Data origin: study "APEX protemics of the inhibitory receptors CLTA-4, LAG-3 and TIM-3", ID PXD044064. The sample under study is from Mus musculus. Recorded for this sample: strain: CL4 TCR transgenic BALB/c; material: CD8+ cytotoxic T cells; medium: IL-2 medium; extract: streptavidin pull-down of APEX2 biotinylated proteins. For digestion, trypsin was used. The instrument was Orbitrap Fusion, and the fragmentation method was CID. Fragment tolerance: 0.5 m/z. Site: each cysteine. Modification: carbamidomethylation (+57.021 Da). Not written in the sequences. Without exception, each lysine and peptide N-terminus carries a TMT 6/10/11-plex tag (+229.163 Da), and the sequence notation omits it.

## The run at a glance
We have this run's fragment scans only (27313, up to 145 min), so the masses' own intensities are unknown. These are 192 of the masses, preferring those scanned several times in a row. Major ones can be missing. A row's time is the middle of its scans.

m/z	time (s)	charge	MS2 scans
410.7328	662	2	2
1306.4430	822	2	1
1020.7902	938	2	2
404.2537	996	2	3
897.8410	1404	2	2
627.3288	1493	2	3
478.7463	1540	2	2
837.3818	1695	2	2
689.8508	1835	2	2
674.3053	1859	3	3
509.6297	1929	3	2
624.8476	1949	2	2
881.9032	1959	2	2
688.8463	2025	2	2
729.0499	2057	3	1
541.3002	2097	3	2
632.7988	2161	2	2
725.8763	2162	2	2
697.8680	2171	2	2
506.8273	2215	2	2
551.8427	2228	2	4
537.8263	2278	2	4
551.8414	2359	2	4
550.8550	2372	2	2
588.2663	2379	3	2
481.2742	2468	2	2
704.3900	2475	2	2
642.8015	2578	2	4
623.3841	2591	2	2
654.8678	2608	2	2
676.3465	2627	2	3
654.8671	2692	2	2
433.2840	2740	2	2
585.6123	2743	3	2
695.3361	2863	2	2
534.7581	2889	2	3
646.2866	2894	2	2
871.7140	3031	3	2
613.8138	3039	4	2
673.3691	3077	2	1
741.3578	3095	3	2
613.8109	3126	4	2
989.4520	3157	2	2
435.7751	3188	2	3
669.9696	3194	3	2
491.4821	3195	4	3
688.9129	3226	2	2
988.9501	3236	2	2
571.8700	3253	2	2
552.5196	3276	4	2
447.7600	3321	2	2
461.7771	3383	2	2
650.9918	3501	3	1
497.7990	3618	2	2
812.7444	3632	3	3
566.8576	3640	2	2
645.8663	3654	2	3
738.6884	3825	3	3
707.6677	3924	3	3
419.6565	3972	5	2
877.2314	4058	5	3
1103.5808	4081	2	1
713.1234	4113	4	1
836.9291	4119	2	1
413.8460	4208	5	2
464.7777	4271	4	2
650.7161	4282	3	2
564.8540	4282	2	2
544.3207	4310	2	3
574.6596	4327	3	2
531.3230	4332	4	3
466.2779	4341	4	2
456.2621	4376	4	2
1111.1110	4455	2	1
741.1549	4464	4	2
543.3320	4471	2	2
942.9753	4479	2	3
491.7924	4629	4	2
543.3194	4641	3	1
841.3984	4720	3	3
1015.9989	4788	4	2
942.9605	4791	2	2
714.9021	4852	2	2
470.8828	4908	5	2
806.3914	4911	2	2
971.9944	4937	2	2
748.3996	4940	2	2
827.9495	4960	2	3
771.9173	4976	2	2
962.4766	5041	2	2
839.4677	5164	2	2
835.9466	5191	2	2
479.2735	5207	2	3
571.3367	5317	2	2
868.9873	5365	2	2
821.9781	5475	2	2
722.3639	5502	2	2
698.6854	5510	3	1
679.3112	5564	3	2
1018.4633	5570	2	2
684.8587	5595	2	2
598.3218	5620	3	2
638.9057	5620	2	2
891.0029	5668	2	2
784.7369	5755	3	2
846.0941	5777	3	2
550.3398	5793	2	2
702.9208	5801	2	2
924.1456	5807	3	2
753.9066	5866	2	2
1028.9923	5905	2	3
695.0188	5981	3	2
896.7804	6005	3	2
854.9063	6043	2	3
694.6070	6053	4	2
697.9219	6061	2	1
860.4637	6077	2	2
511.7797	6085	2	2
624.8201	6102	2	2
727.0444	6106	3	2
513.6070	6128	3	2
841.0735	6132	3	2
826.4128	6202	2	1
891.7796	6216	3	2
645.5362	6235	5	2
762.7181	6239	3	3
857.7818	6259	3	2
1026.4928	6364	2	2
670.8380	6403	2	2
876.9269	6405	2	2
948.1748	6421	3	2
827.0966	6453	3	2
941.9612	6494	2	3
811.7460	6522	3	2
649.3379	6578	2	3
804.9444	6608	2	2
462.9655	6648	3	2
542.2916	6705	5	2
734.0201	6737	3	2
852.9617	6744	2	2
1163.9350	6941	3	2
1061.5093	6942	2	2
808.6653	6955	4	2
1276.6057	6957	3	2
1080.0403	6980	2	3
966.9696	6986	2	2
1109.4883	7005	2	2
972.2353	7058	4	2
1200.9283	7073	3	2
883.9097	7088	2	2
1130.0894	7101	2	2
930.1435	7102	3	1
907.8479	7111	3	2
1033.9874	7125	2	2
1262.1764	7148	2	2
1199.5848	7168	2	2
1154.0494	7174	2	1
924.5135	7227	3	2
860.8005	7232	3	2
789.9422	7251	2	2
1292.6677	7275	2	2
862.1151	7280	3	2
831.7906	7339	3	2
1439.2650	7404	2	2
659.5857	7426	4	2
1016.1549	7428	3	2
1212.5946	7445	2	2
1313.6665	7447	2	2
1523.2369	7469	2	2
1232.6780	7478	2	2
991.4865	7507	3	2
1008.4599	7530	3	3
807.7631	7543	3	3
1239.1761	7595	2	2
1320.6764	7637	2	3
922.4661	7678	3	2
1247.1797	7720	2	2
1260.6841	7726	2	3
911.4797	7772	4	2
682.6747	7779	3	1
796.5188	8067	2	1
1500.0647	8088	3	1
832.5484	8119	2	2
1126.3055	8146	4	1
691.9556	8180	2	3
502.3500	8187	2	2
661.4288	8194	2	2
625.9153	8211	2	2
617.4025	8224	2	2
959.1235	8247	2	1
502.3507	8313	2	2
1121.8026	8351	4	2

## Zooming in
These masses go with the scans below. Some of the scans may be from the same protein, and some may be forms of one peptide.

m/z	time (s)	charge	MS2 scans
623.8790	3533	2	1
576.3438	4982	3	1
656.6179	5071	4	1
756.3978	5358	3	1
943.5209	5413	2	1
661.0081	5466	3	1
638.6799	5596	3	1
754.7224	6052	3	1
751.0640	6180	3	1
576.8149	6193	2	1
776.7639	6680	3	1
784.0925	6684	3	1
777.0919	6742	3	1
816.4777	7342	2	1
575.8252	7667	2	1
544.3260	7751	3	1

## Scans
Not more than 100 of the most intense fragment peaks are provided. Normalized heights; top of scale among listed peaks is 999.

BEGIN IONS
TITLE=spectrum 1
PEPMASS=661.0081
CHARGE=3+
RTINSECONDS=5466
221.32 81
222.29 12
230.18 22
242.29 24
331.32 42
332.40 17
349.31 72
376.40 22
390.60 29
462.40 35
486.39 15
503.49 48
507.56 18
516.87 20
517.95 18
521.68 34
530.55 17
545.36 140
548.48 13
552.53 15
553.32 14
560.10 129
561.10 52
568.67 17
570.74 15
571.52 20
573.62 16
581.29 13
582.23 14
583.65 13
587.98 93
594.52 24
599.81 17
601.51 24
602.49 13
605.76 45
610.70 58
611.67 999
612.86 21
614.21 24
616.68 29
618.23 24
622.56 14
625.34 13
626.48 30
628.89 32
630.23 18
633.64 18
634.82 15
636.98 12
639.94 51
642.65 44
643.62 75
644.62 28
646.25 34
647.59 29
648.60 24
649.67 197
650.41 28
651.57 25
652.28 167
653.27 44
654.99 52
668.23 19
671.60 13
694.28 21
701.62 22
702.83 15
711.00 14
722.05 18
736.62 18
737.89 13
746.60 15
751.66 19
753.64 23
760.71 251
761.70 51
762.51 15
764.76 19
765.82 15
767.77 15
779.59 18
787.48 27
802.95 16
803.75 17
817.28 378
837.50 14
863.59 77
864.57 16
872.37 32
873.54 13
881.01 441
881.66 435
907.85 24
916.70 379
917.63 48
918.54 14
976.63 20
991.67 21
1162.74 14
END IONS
Fragment ions:
y2	221.32
y3-18	331.32
y3	349.31
b8^2+	560.10
b3	594.52
b9^2+	610.70
b12^2+	760.71
b13^2+	817.28
y8	863.59
y8 iso1	864.57
b14^2+	881.01
b15^2+	916.70
y9	976.63
Proposed peptide: IHNANPELTDGQIQAM - 99%

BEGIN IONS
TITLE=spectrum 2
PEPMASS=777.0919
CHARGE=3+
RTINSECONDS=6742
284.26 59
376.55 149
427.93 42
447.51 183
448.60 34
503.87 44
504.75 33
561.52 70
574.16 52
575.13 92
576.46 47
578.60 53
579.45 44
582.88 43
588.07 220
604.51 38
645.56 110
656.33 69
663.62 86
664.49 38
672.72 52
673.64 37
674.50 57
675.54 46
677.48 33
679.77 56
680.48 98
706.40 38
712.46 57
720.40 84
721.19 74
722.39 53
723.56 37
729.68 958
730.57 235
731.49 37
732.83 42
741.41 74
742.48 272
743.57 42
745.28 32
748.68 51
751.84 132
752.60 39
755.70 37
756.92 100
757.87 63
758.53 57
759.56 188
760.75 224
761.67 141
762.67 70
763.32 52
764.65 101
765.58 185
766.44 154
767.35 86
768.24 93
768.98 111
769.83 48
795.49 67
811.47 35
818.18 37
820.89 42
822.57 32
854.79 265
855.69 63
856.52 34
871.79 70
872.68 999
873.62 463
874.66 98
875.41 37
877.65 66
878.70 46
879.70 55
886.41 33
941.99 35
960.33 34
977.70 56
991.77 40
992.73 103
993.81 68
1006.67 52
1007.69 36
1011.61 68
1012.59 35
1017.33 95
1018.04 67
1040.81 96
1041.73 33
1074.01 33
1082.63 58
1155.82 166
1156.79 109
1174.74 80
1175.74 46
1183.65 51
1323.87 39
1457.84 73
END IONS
Fragment ions:
y1	376.55
y2	447.51
y2 iso1	448.60
y3	576.46
y9^2+	588.07
y10^2+ or y4-18	645.56
y4	663.62
y4 iso1	664.49
y12^2+	729.68
b5	759.56
b6	872.68
b6 iso1	873.62
b17^2+	977.70
y7	1006.67
y7 iso1	1007.69
b8	1040.81
b8 iso1	1041.73
b9	1155.82
b9 iso1	1156.79
y9	1174.74
y9 iso1	1175.74
b11	1323.87
y12	1457.84
Proposed peptide: TVELSIPADPAN(deam)LDSEAK - 90%

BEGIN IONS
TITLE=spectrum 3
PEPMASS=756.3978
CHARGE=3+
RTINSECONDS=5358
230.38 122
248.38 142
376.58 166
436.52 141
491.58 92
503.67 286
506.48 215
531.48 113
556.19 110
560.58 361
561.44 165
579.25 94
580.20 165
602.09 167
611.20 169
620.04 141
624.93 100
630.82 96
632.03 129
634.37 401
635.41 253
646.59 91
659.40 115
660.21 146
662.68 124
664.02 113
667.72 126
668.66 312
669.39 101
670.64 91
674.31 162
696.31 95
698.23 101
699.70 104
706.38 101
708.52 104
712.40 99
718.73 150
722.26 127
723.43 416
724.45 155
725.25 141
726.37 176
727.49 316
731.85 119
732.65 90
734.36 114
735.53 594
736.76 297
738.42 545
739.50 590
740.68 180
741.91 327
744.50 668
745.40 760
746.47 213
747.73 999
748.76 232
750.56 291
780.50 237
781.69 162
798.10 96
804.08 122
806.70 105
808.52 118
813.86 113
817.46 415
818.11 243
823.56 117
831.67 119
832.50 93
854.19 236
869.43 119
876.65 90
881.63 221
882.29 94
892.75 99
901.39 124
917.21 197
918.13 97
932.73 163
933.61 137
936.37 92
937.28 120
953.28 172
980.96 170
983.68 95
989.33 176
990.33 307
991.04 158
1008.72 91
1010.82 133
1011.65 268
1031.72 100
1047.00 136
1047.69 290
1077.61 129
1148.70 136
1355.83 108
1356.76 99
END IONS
Fragment ions:
y4	506.48
b8^2+	560.58
b9^2+	611.20
y5	634.37
b10^2+	668.66
y13^2+	744.50
y6	747.73
y6 iso1	748.76
b5	780.50
b13^2+	817.46
b14^2+	881.63
b15^2+	917.21
y8	932.73
b16^2+	990.33
y9	1047.69
y10	1148.70
Proposed peptide: IHN(deam)ANPELTDGQIQAM(ox)LR - 50%; or IHNAN(deam)PELTDGQIQAM(ox)LR - 45%

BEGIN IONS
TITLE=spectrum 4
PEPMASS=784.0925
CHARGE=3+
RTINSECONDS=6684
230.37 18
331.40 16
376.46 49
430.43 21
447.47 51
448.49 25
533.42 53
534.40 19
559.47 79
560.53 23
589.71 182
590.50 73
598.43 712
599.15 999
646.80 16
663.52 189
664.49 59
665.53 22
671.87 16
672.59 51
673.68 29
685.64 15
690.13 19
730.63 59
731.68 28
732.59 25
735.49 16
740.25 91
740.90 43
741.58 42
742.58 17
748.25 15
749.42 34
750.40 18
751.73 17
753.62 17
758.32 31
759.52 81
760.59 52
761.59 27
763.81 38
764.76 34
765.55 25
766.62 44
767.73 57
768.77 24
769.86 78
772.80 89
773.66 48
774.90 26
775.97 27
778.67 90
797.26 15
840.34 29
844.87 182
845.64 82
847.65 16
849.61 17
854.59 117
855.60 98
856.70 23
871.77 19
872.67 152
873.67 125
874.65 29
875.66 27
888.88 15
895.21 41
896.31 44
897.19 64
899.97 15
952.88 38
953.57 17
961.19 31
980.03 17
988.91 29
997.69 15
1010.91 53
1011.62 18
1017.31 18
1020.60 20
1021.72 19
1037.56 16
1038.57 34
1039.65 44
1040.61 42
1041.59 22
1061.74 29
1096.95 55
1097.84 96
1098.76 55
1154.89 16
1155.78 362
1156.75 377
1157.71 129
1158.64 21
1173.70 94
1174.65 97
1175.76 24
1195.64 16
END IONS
Fragment ions: nothing assigned
Proposed peptide: unidentified

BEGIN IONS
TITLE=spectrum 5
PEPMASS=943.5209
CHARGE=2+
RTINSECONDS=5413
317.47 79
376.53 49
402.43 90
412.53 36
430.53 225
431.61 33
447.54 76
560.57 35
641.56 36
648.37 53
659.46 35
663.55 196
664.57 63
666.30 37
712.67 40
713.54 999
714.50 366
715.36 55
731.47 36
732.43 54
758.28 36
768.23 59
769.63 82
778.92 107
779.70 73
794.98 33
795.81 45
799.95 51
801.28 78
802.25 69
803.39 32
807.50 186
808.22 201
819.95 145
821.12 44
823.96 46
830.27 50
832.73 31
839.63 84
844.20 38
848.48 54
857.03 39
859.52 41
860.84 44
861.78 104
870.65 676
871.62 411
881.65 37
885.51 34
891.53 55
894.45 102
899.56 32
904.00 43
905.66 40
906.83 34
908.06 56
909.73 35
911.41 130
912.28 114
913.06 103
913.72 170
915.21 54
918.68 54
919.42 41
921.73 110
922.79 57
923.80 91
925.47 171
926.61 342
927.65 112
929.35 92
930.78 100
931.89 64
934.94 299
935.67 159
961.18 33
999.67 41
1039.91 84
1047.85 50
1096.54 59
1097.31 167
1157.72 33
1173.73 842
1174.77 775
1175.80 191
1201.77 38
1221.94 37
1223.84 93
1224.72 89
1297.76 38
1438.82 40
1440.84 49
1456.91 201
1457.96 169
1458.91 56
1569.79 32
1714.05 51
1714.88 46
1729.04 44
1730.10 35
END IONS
Against scan 2, this peptide measures about 443.23 Da lighter. The peaks in common include that scan's y1, y2 and y4.
Fragment ions:
b1	317.47
y1	376.53
a2	402.43
b2-18	412.53
b2	430.53
b2 iso1	431.61
y2	447.54
y4	663.55
y4 iso1	664.57
b5	713.54
b5 iso1	714.50
b7	881.65
y6	891.53
parent-18^2+	934.94
y9	1173.73
y9 iso1	1174.77
b10	1223.84
b10 iso1	1224.72
y12-18	1438.82
y12	1456.91
y12 iso1	1457.96
Proposed peptide: SIPADPANLDSEAK - 95%

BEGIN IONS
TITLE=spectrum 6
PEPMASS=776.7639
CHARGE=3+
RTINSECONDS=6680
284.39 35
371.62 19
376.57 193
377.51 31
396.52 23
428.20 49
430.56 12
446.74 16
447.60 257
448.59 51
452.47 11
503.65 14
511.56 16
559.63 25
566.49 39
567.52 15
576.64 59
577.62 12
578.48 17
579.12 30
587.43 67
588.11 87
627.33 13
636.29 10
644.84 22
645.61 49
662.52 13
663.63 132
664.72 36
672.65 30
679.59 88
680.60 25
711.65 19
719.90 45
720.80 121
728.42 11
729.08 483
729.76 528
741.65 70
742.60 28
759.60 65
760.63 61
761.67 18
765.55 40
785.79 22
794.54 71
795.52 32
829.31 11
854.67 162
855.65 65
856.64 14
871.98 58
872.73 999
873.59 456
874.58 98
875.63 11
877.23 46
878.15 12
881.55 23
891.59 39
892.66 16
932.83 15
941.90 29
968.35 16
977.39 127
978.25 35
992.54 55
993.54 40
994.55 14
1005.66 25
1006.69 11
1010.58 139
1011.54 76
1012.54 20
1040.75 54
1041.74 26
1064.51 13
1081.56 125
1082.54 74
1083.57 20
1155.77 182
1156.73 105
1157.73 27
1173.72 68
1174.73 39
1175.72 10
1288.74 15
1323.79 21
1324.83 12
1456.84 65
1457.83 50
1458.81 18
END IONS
Compared with scan 2, the neutral mass is about 0.98 Da lighter. The peaks in common include that scan's b8, b9, b11, b17^2+, y1, y2, y3 and y4.
Fragment ions:
y1	376.57
y1 iso1	377.51
y2	447.60
y2 iso1	448.59
y3	576.64
y3 iso1	577.62
y9^2+	587.43
y4	663.63
y4 iso1	664.72
b4	672.65
y12^2+	729.08
b5-18	741.65
b5-18 iso1	742.60
b5	759.60
y13^2+	785.79
b6-18	854.67
b6-18 iso1	855.65
b6	872.73
b6 iso1	873.59
y6	891.59
y6 iso1	892.66
b17^2+	977.39
y7	1005.66
y7 iso1	1006.69
b8	1040.75
b8 iso1	1041.74
b9	1155.77
b9 iso1	1156.73
y9	1173.72
y9 iso1	1174.73
b11	1323.79
b11 iso1	1324.83
y12	1456.84
y12 iso1	1457.83
Proposed peptide: TVELSIPADPANLDSEAK - 99%

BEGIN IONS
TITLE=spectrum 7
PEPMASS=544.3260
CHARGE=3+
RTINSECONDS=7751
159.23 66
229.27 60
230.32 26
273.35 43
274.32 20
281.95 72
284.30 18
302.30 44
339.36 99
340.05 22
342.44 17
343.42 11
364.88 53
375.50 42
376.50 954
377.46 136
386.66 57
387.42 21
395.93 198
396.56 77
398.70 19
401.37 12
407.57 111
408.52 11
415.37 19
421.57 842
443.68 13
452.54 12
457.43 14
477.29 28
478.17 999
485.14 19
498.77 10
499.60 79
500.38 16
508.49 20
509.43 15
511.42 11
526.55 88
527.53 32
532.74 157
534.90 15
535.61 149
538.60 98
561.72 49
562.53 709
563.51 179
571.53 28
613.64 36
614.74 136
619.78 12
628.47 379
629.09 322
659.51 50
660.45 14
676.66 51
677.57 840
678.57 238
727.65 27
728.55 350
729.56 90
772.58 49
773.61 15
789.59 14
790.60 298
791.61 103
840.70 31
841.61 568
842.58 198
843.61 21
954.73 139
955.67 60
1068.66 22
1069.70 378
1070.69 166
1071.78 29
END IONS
Fragment ions:
immonium W	159.23
y2^2+	281.95
y3^2+	339.36
b5^2+	364.88
y1	376.50
y1 iso1	377.46
y4^2+	395.93
b6^2+	421.57
b7^2+	478.17
b3	499.60
b8-18^2+	526.55
b8^2+	535.61
parent-18^3+	538.60
y2	562.53
y2 iso1	563.51
b4	613.64
b9^2+	628.47
y3-18	659.51
y3-18 iso1	660.45
y3	677.57
y3 iso1	678.57
b5	728.55
b5 iso1	729.56
y4-18	772.58
y4-18 iso1	773.61
y4	790.60
y4 iso1	791.61
b6	841.61
b6 iso1	842.58
b7	954.73
b7 iso1	955.67
b8	1069.70
b8 iso1	1070.69
Proposed peptide: GVINDILDWK - 99%

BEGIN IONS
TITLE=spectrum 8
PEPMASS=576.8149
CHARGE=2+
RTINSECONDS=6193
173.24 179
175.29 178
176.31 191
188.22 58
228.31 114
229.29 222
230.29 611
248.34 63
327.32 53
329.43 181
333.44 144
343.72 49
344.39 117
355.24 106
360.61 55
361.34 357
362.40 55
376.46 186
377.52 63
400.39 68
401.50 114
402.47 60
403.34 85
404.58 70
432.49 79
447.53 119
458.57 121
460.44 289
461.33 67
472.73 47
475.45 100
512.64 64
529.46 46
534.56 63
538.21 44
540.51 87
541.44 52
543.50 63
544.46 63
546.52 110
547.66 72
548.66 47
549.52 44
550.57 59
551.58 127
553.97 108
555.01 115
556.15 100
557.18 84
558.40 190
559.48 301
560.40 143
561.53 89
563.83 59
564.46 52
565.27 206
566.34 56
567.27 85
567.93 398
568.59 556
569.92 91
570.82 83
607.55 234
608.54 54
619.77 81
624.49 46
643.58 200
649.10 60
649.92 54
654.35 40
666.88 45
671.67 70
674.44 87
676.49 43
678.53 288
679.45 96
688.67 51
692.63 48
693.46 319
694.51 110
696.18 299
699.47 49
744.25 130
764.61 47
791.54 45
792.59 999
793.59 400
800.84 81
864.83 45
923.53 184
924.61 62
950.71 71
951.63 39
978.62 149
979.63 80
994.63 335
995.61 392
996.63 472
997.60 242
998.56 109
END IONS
Fragment ions:
y1	175.29
a1	333.44
y2 or b1	361.34
a2	432.49
b2	460.44
b2 iso1	461.33
y3	475.45
y4-17	529.46
y4	546.52
parent-18^2+	567.93
b3	607.55
b3 iso1	608.54
y5-17	676.49
b4	678.53
b4 iso1	679.45
y5	693.46
y5 iso1	694.51
a5	764.61
y6	792.59
y6 iso1	793.59
b6	978.62
b6 iso1	979.63
Proposed peptide: MVFANWR - 95%

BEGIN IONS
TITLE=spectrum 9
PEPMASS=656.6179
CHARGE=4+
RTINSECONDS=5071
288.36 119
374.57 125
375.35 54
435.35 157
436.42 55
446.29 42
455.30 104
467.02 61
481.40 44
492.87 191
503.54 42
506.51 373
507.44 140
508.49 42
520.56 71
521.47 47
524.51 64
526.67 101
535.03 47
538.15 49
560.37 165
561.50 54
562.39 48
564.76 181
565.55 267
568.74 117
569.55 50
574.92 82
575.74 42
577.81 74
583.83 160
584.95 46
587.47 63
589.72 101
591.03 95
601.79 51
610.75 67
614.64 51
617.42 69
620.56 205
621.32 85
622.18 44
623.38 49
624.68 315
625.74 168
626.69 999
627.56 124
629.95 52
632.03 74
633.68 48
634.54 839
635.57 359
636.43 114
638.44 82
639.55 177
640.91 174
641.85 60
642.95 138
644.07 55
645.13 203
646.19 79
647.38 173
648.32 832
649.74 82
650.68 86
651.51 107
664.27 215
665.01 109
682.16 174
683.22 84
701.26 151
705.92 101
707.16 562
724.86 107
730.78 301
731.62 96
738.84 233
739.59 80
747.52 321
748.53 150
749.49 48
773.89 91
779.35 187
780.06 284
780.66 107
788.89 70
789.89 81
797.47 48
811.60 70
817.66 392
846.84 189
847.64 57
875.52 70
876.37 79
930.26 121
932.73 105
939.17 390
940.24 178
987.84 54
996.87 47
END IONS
Fragment ions:
y2	288.36
y6^2+	374.57
y3	435.35
y3 iso1	436.42
y4	506.51
y4 iso1	507.44
y9^2+	524.51
y10^2+	574.92
b1	587.47
b13^3+	626.69
y5	634.54
y5 iso1	635.57
b8^2+	682.16
b15^3+	707.16
b16^3+	730.78
b9^2+	738.84
y6	747.52
y6 iso1	748.53
b11^2+	846.84
y8	932.73
b13^2+	939.17
Proposed peptide: KIHNANPELTDGQIQAM(ox)LR - 99%

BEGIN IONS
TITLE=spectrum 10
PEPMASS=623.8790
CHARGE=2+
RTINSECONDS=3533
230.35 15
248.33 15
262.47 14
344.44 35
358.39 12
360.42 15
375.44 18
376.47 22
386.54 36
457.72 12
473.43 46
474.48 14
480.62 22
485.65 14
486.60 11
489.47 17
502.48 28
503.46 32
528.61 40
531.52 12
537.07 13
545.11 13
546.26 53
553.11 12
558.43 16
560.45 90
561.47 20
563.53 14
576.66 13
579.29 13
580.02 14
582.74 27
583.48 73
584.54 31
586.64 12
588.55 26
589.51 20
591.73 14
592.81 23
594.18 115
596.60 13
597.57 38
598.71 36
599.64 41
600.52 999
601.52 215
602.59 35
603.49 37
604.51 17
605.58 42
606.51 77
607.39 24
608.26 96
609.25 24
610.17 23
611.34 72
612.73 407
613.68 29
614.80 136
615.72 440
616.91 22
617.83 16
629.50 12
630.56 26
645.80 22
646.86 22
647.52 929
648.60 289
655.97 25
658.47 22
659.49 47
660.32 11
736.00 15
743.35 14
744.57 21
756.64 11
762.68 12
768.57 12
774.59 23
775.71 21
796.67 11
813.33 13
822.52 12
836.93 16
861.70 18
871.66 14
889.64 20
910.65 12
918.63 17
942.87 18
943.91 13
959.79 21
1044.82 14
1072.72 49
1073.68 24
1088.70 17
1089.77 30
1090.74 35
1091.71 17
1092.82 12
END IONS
Fragment ions:
b1	386.54
b3-17	583.48
b3-17 iso1	584.54
b3	600.52
b3 iso1	601.52
parent-18^2+	614.80
y5-17	630.56
y5	647.52
y5 iso1	648.60
y6-18	744.57
b6	959.79
b7	1072.72
b7 iso1	1073.68
Proposed peptide: RVDPVYIR - 85%

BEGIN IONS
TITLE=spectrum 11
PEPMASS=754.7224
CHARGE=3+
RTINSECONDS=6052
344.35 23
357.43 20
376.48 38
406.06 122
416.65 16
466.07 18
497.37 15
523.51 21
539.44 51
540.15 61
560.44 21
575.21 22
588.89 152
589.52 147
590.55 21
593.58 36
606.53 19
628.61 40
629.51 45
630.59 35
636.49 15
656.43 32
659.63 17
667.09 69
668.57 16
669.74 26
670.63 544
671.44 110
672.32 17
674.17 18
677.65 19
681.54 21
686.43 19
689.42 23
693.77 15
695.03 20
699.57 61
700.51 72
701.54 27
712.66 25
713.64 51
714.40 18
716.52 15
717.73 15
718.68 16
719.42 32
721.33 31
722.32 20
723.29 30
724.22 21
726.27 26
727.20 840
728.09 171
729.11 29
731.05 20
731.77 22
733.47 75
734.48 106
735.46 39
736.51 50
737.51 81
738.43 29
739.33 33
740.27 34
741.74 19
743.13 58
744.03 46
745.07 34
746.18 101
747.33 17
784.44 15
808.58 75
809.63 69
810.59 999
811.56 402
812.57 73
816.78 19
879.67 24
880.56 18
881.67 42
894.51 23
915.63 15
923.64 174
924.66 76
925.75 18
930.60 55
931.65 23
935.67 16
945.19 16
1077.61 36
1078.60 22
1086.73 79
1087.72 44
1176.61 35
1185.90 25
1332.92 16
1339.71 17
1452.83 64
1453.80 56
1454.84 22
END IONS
Fragment ions:
y7^2+	406.06
b8^2+	588.89
y10^2+	593.58
y11^2+	667.09
b9^2+	670.63
y6	713.64
b10^2+	727.20
b4	734.48
b4 iso1	735.46
y7	810.59
y7 iso1	811.56
y8	923.64
y8 iso1	924.66
b6	930.60
b6 iso1	931.65
b7	1077.61
b7 iso1	1078.60
y9	1086.73
y9 iso1	1087.72
b8	1176.61
y10	1185.90
b9	1339.71
b10	1452.83
b10 iso1	1453.80
Proposed peptide: ECSQPVM(ox)VYIPPQAELR - 99%

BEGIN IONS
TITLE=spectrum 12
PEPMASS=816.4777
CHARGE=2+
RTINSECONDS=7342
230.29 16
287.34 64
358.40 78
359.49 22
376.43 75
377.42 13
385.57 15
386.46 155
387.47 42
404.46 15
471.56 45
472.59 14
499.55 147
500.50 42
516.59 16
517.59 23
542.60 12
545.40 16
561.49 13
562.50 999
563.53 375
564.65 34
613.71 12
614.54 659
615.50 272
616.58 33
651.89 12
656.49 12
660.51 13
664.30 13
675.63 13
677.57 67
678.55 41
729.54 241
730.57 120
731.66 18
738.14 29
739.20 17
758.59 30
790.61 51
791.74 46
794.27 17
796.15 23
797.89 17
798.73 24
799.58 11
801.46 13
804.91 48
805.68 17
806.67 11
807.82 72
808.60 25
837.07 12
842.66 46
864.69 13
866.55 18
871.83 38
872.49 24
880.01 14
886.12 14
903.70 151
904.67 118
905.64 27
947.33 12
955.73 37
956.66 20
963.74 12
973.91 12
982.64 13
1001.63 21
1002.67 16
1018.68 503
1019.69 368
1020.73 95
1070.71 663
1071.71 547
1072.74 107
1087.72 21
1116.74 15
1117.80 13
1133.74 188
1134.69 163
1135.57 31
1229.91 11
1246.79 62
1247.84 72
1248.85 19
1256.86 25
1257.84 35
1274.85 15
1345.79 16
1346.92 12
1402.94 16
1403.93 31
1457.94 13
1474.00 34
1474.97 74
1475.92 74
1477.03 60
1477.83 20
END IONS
Against scan 7, this peptide measures about 0.98 Da heavier. The peaks in common include that scan's b3, y1, y2, y3 and y4.
Fragment ions:
b1	287.34
y1	376.43
y1 iso1	377.42
b2	386.46
b2 iso1	387.47
a3	471.56
b3	499.55
b3 iso1	500.50
y2	562.50
y2 iso1	563.53
b4	614.54
b4 iso1	615.50
y3	677.57
b5	729.54
b5 iso1	730.57
y4	790.61
b6	842.66
y5	903.70
b7	955.73
b7 iso1	956.66
y6-17	1001.63
y6-17 iso1	1002.67
y6	1018.68
y6 iso1	1019.69
b8	1070.71
b8 iso1	1071.71
y7	1133.74
y7 iso1	1134.69
y8	1246.79
b9	1256.86
Proposed peptide: GVIN(deam)DILDWK - 98%

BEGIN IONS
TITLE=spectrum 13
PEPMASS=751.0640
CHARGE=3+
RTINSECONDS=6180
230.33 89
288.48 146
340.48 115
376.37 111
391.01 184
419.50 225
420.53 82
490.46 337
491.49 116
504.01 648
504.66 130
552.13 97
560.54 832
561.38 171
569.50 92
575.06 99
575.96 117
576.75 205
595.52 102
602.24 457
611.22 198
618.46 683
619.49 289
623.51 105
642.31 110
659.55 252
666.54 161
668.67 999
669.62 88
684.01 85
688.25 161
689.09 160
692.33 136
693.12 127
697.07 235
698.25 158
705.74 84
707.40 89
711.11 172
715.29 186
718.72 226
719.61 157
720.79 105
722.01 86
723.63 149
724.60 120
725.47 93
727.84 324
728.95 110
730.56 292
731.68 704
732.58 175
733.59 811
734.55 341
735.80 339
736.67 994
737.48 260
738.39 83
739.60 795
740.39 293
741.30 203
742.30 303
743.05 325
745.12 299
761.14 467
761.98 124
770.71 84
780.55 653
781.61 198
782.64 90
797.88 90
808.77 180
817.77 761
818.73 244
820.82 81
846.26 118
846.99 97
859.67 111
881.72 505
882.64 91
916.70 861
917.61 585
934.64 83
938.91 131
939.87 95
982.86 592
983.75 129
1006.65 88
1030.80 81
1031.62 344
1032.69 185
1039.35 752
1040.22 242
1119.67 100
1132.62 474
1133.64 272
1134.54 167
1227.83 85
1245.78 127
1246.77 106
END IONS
Against scan 1, this peptide measures about 270.17 Da heavier. Recurring here: that scan's b8^2+, b12^2+ and b13^2+.
Fragment ions:
y2	288.48
b5^2+	391.01
y3	419.50
y3 iso1	420.53
y4	490.46
y4 iso1	491.49
b7^2+	504.01
b8^2+	560.54
b3	595.52
b9^2+	611.22
y5	618.46
y5 iso1	619.49
y11^2+	623.51
b4	666.54
b10^2+	668.67
y12^2+ or b11-18^2+	688.25
b11^2+	697.07
y6	731.68
y6 iso1	732.58
y13^2+	736.67
b12^2+	761.14
b5	780.55
b5 iso1	781.61
b13^2+	817.77
y7	859.67
b14^2+	881.72
y8	916.70
y8 iso1	917.61
b16^2+	982.86
b7	1006.65
y9	1031.62
y9 iso1	1032.69
b17^2+	1039.35
b8	1119.67
y10	1132.62
y10 iso1	1133.64
y11	1245.78
y11 iso1	1246.77
Proposed peptide: IHN(deam)ANPELTDGQIQAMLR - 80%; or IHNAN(deam)PELTDGQIQAMLR - 15%

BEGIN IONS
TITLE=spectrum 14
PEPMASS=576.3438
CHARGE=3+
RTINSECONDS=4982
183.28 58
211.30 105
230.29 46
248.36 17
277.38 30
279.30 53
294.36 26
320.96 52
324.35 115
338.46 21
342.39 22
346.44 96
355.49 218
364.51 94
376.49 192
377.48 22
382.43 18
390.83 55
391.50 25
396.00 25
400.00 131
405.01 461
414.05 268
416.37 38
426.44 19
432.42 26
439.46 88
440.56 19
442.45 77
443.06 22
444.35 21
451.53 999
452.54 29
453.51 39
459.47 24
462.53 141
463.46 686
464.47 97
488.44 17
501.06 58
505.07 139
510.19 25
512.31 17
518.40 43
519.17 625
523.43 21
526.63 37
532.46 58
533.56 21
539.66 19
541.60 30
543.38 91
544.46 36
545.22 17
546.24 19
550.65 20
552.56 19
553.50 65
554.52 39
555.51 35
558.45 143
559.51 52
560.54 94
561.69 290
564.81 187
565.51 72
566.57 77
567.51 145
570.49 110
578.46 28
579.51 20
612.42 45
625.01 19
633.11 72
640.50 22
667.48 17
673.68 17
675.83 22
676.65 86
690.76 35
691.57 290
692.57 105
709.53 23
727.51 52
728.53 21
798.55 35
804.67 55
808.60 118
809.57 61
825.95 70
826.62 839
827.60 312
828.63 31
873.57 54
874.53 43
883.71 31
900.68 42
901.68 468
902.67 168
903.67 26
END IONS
Fragment ions:
y4^2+	346.44
b5^2+	364.51
y1	376.49
y1 iso1	377.48
b6-18^2+	405.01
b6^2+	414.05
b2	416.37
y6^2+	451.53
b7^2+	462.53
y2	463.46
y2 iso1	464.47
y7^2+	501.06
b8^2+	519.17
b3	553.50
y3-18	560.54
parent-18^3+	570.49
y3	578.46
b4	640.50
b11^2+	676.65
y4	691.57
y4 iso1	692.57
b5-18	709.53
b5	727.51
b5 iso1	728.53
y5	804.67
b6-18	808.60
b6-18 iso1	809.57
b6	826.62
b6 iso1	827.60
y6	901.68
y6 iso1	902.67
Proposed peptide: SVHSSVPLLN(deam)SK - 98%

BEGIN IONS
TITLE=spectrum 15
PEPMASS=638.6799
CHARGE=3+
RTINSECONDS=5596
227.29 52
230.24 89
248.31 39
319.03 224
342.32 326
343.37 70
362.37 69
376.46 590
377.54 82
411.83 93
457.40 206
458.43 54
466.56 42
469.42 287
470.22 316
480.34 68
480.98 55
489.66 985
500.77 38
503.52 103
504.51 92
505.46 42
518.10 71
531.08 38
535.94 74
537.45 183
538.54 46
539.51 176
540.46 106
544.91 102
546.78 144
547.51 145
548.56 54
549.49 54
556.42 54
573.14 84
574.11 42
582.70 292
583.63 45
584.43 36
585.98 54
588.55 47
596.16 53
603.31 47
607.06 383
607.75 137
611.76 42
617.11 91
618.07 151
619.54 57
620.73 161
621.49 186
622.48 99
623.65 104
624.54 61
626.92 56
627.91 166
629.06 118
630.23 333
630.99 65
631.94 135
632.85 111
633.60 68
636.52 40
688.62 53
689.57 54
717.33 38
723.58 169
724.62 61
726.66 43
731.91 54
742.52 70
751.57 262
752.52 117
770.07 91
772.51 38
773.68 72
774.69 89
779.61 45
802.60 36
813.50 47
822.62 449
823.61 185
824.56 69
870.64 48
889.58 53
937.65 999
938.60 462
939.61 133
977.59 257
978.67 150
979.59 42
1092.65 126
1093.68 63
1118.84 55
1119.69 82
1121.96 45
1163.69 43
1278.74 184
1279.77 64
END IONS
Fragment ions:
y3^2+	319.03
b4^2+	362.37
y1	376.46
y1 iso1	377.54
b5^2+	411.83
b2	466.56
b6^2+	469.42
y6^2+	489.66
b7^2+	518.10
b3	537.45
b3 iso1	538.54
y2	539.51
y7^2+	546.78
b8^2+	582.70
y3	636.52
b10^2+	688.62
y9^2+	689.57
b4	723.58
b4 iso1	724.62
y4	751.57
y4 iso1	752.52
b11^2+	770.07
y11^2+	774.69
b5	822.62
b5 iso1	823.61
b6	937.65
b6 iso1	938.60
y6	977.59
y6 iso1	978.67
y7	1092.65
y7 iso1	1093.68
b8	1163.69
b9	1278.74
b9 iso1	1279.77
Proposed peptide: HVAWVDPEDPYK - 99%

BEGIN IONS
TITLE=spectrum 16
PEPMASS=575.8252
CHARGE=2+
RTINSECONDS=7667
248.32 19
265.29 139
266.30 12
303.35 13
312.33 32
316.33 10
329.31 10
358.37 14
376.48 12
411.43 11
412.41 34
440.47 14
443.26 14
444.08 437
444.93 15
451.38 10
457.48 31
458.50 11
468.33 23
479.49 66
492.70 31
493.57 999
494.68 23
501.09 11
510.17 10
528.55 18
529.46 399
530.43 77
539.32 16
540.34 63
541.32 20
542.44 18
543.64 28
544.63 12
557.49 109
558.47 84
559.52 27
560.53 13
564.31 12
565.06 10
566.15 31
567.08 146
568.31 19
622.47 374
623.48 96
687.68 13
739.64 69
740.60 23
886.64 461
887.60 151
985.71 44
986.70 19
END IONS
Fragment ions:
y2	265.29
y3	412.41
b3	529.46
b3 iso1	530.43
parent-18^2+	567.08
y5	622.47
y5 iso1	623.48
b5	739.64
b5 iso1	740.60
b6	886.64
b6 iso1	887.60
b7	985.71
b7 iso1	986.70
Proposed peptide: EGLPLM(ox)VF - 95%

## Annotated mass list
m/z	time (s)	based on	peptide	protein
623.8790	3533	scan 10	RVDPVYIR	Acaca
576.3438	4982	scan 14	SVHSSVPLLN(deam)SK	Acaca
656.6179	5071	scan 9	KIHNANPELTDGQIQAM(ox)LR	Acaca
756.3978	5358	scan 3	IHN(deam)ANPELTDGQIQAM(ox)LR (site uncertain)	Acaca
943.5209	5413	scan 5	SIPADPANLDSEAK	Acaca
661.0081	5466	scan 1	IHNANPELTDGQIQAM	Acaca
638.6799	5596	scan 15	HVAWVDPEDPYK	Acaca
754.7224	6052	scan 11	ECSQPVM(ox)VYIPPQAELR	Acaca
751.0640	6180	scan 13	IHN(deam)ANPELTDGQIQAMLR (site uncertain)	Acaca
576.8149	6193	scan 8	MVFANWR	Acaca
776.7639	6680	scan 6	TVELSIPADPANLDSEAK	Acaca
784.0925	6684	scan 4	unknown	-
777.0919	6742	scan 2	TVELSIPADPAN(deam)LDSEAK	Acaca
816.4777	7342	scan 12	GVIN(deam)DILDWK	Acaca
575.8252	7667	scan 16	EGLPLM(ox)VF	Acaca
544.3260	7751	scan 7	GVINDILDWK	Acaca

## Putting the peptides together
- Scans 1, 2, 3, 5, 6, 7, 8, 9, 10, 11, 12, 13, 14, 15 and 16: 12 peptides of Acetyl-CoA carboxylase 1 (Acaca, Q5SWU9). These scans cover residues 1734-1745, 1904-1915, 1991-2008, 2035-2046, 2072-2088, 2138-2145, 2199-2208 and 2230-2248 of its 2345 residues.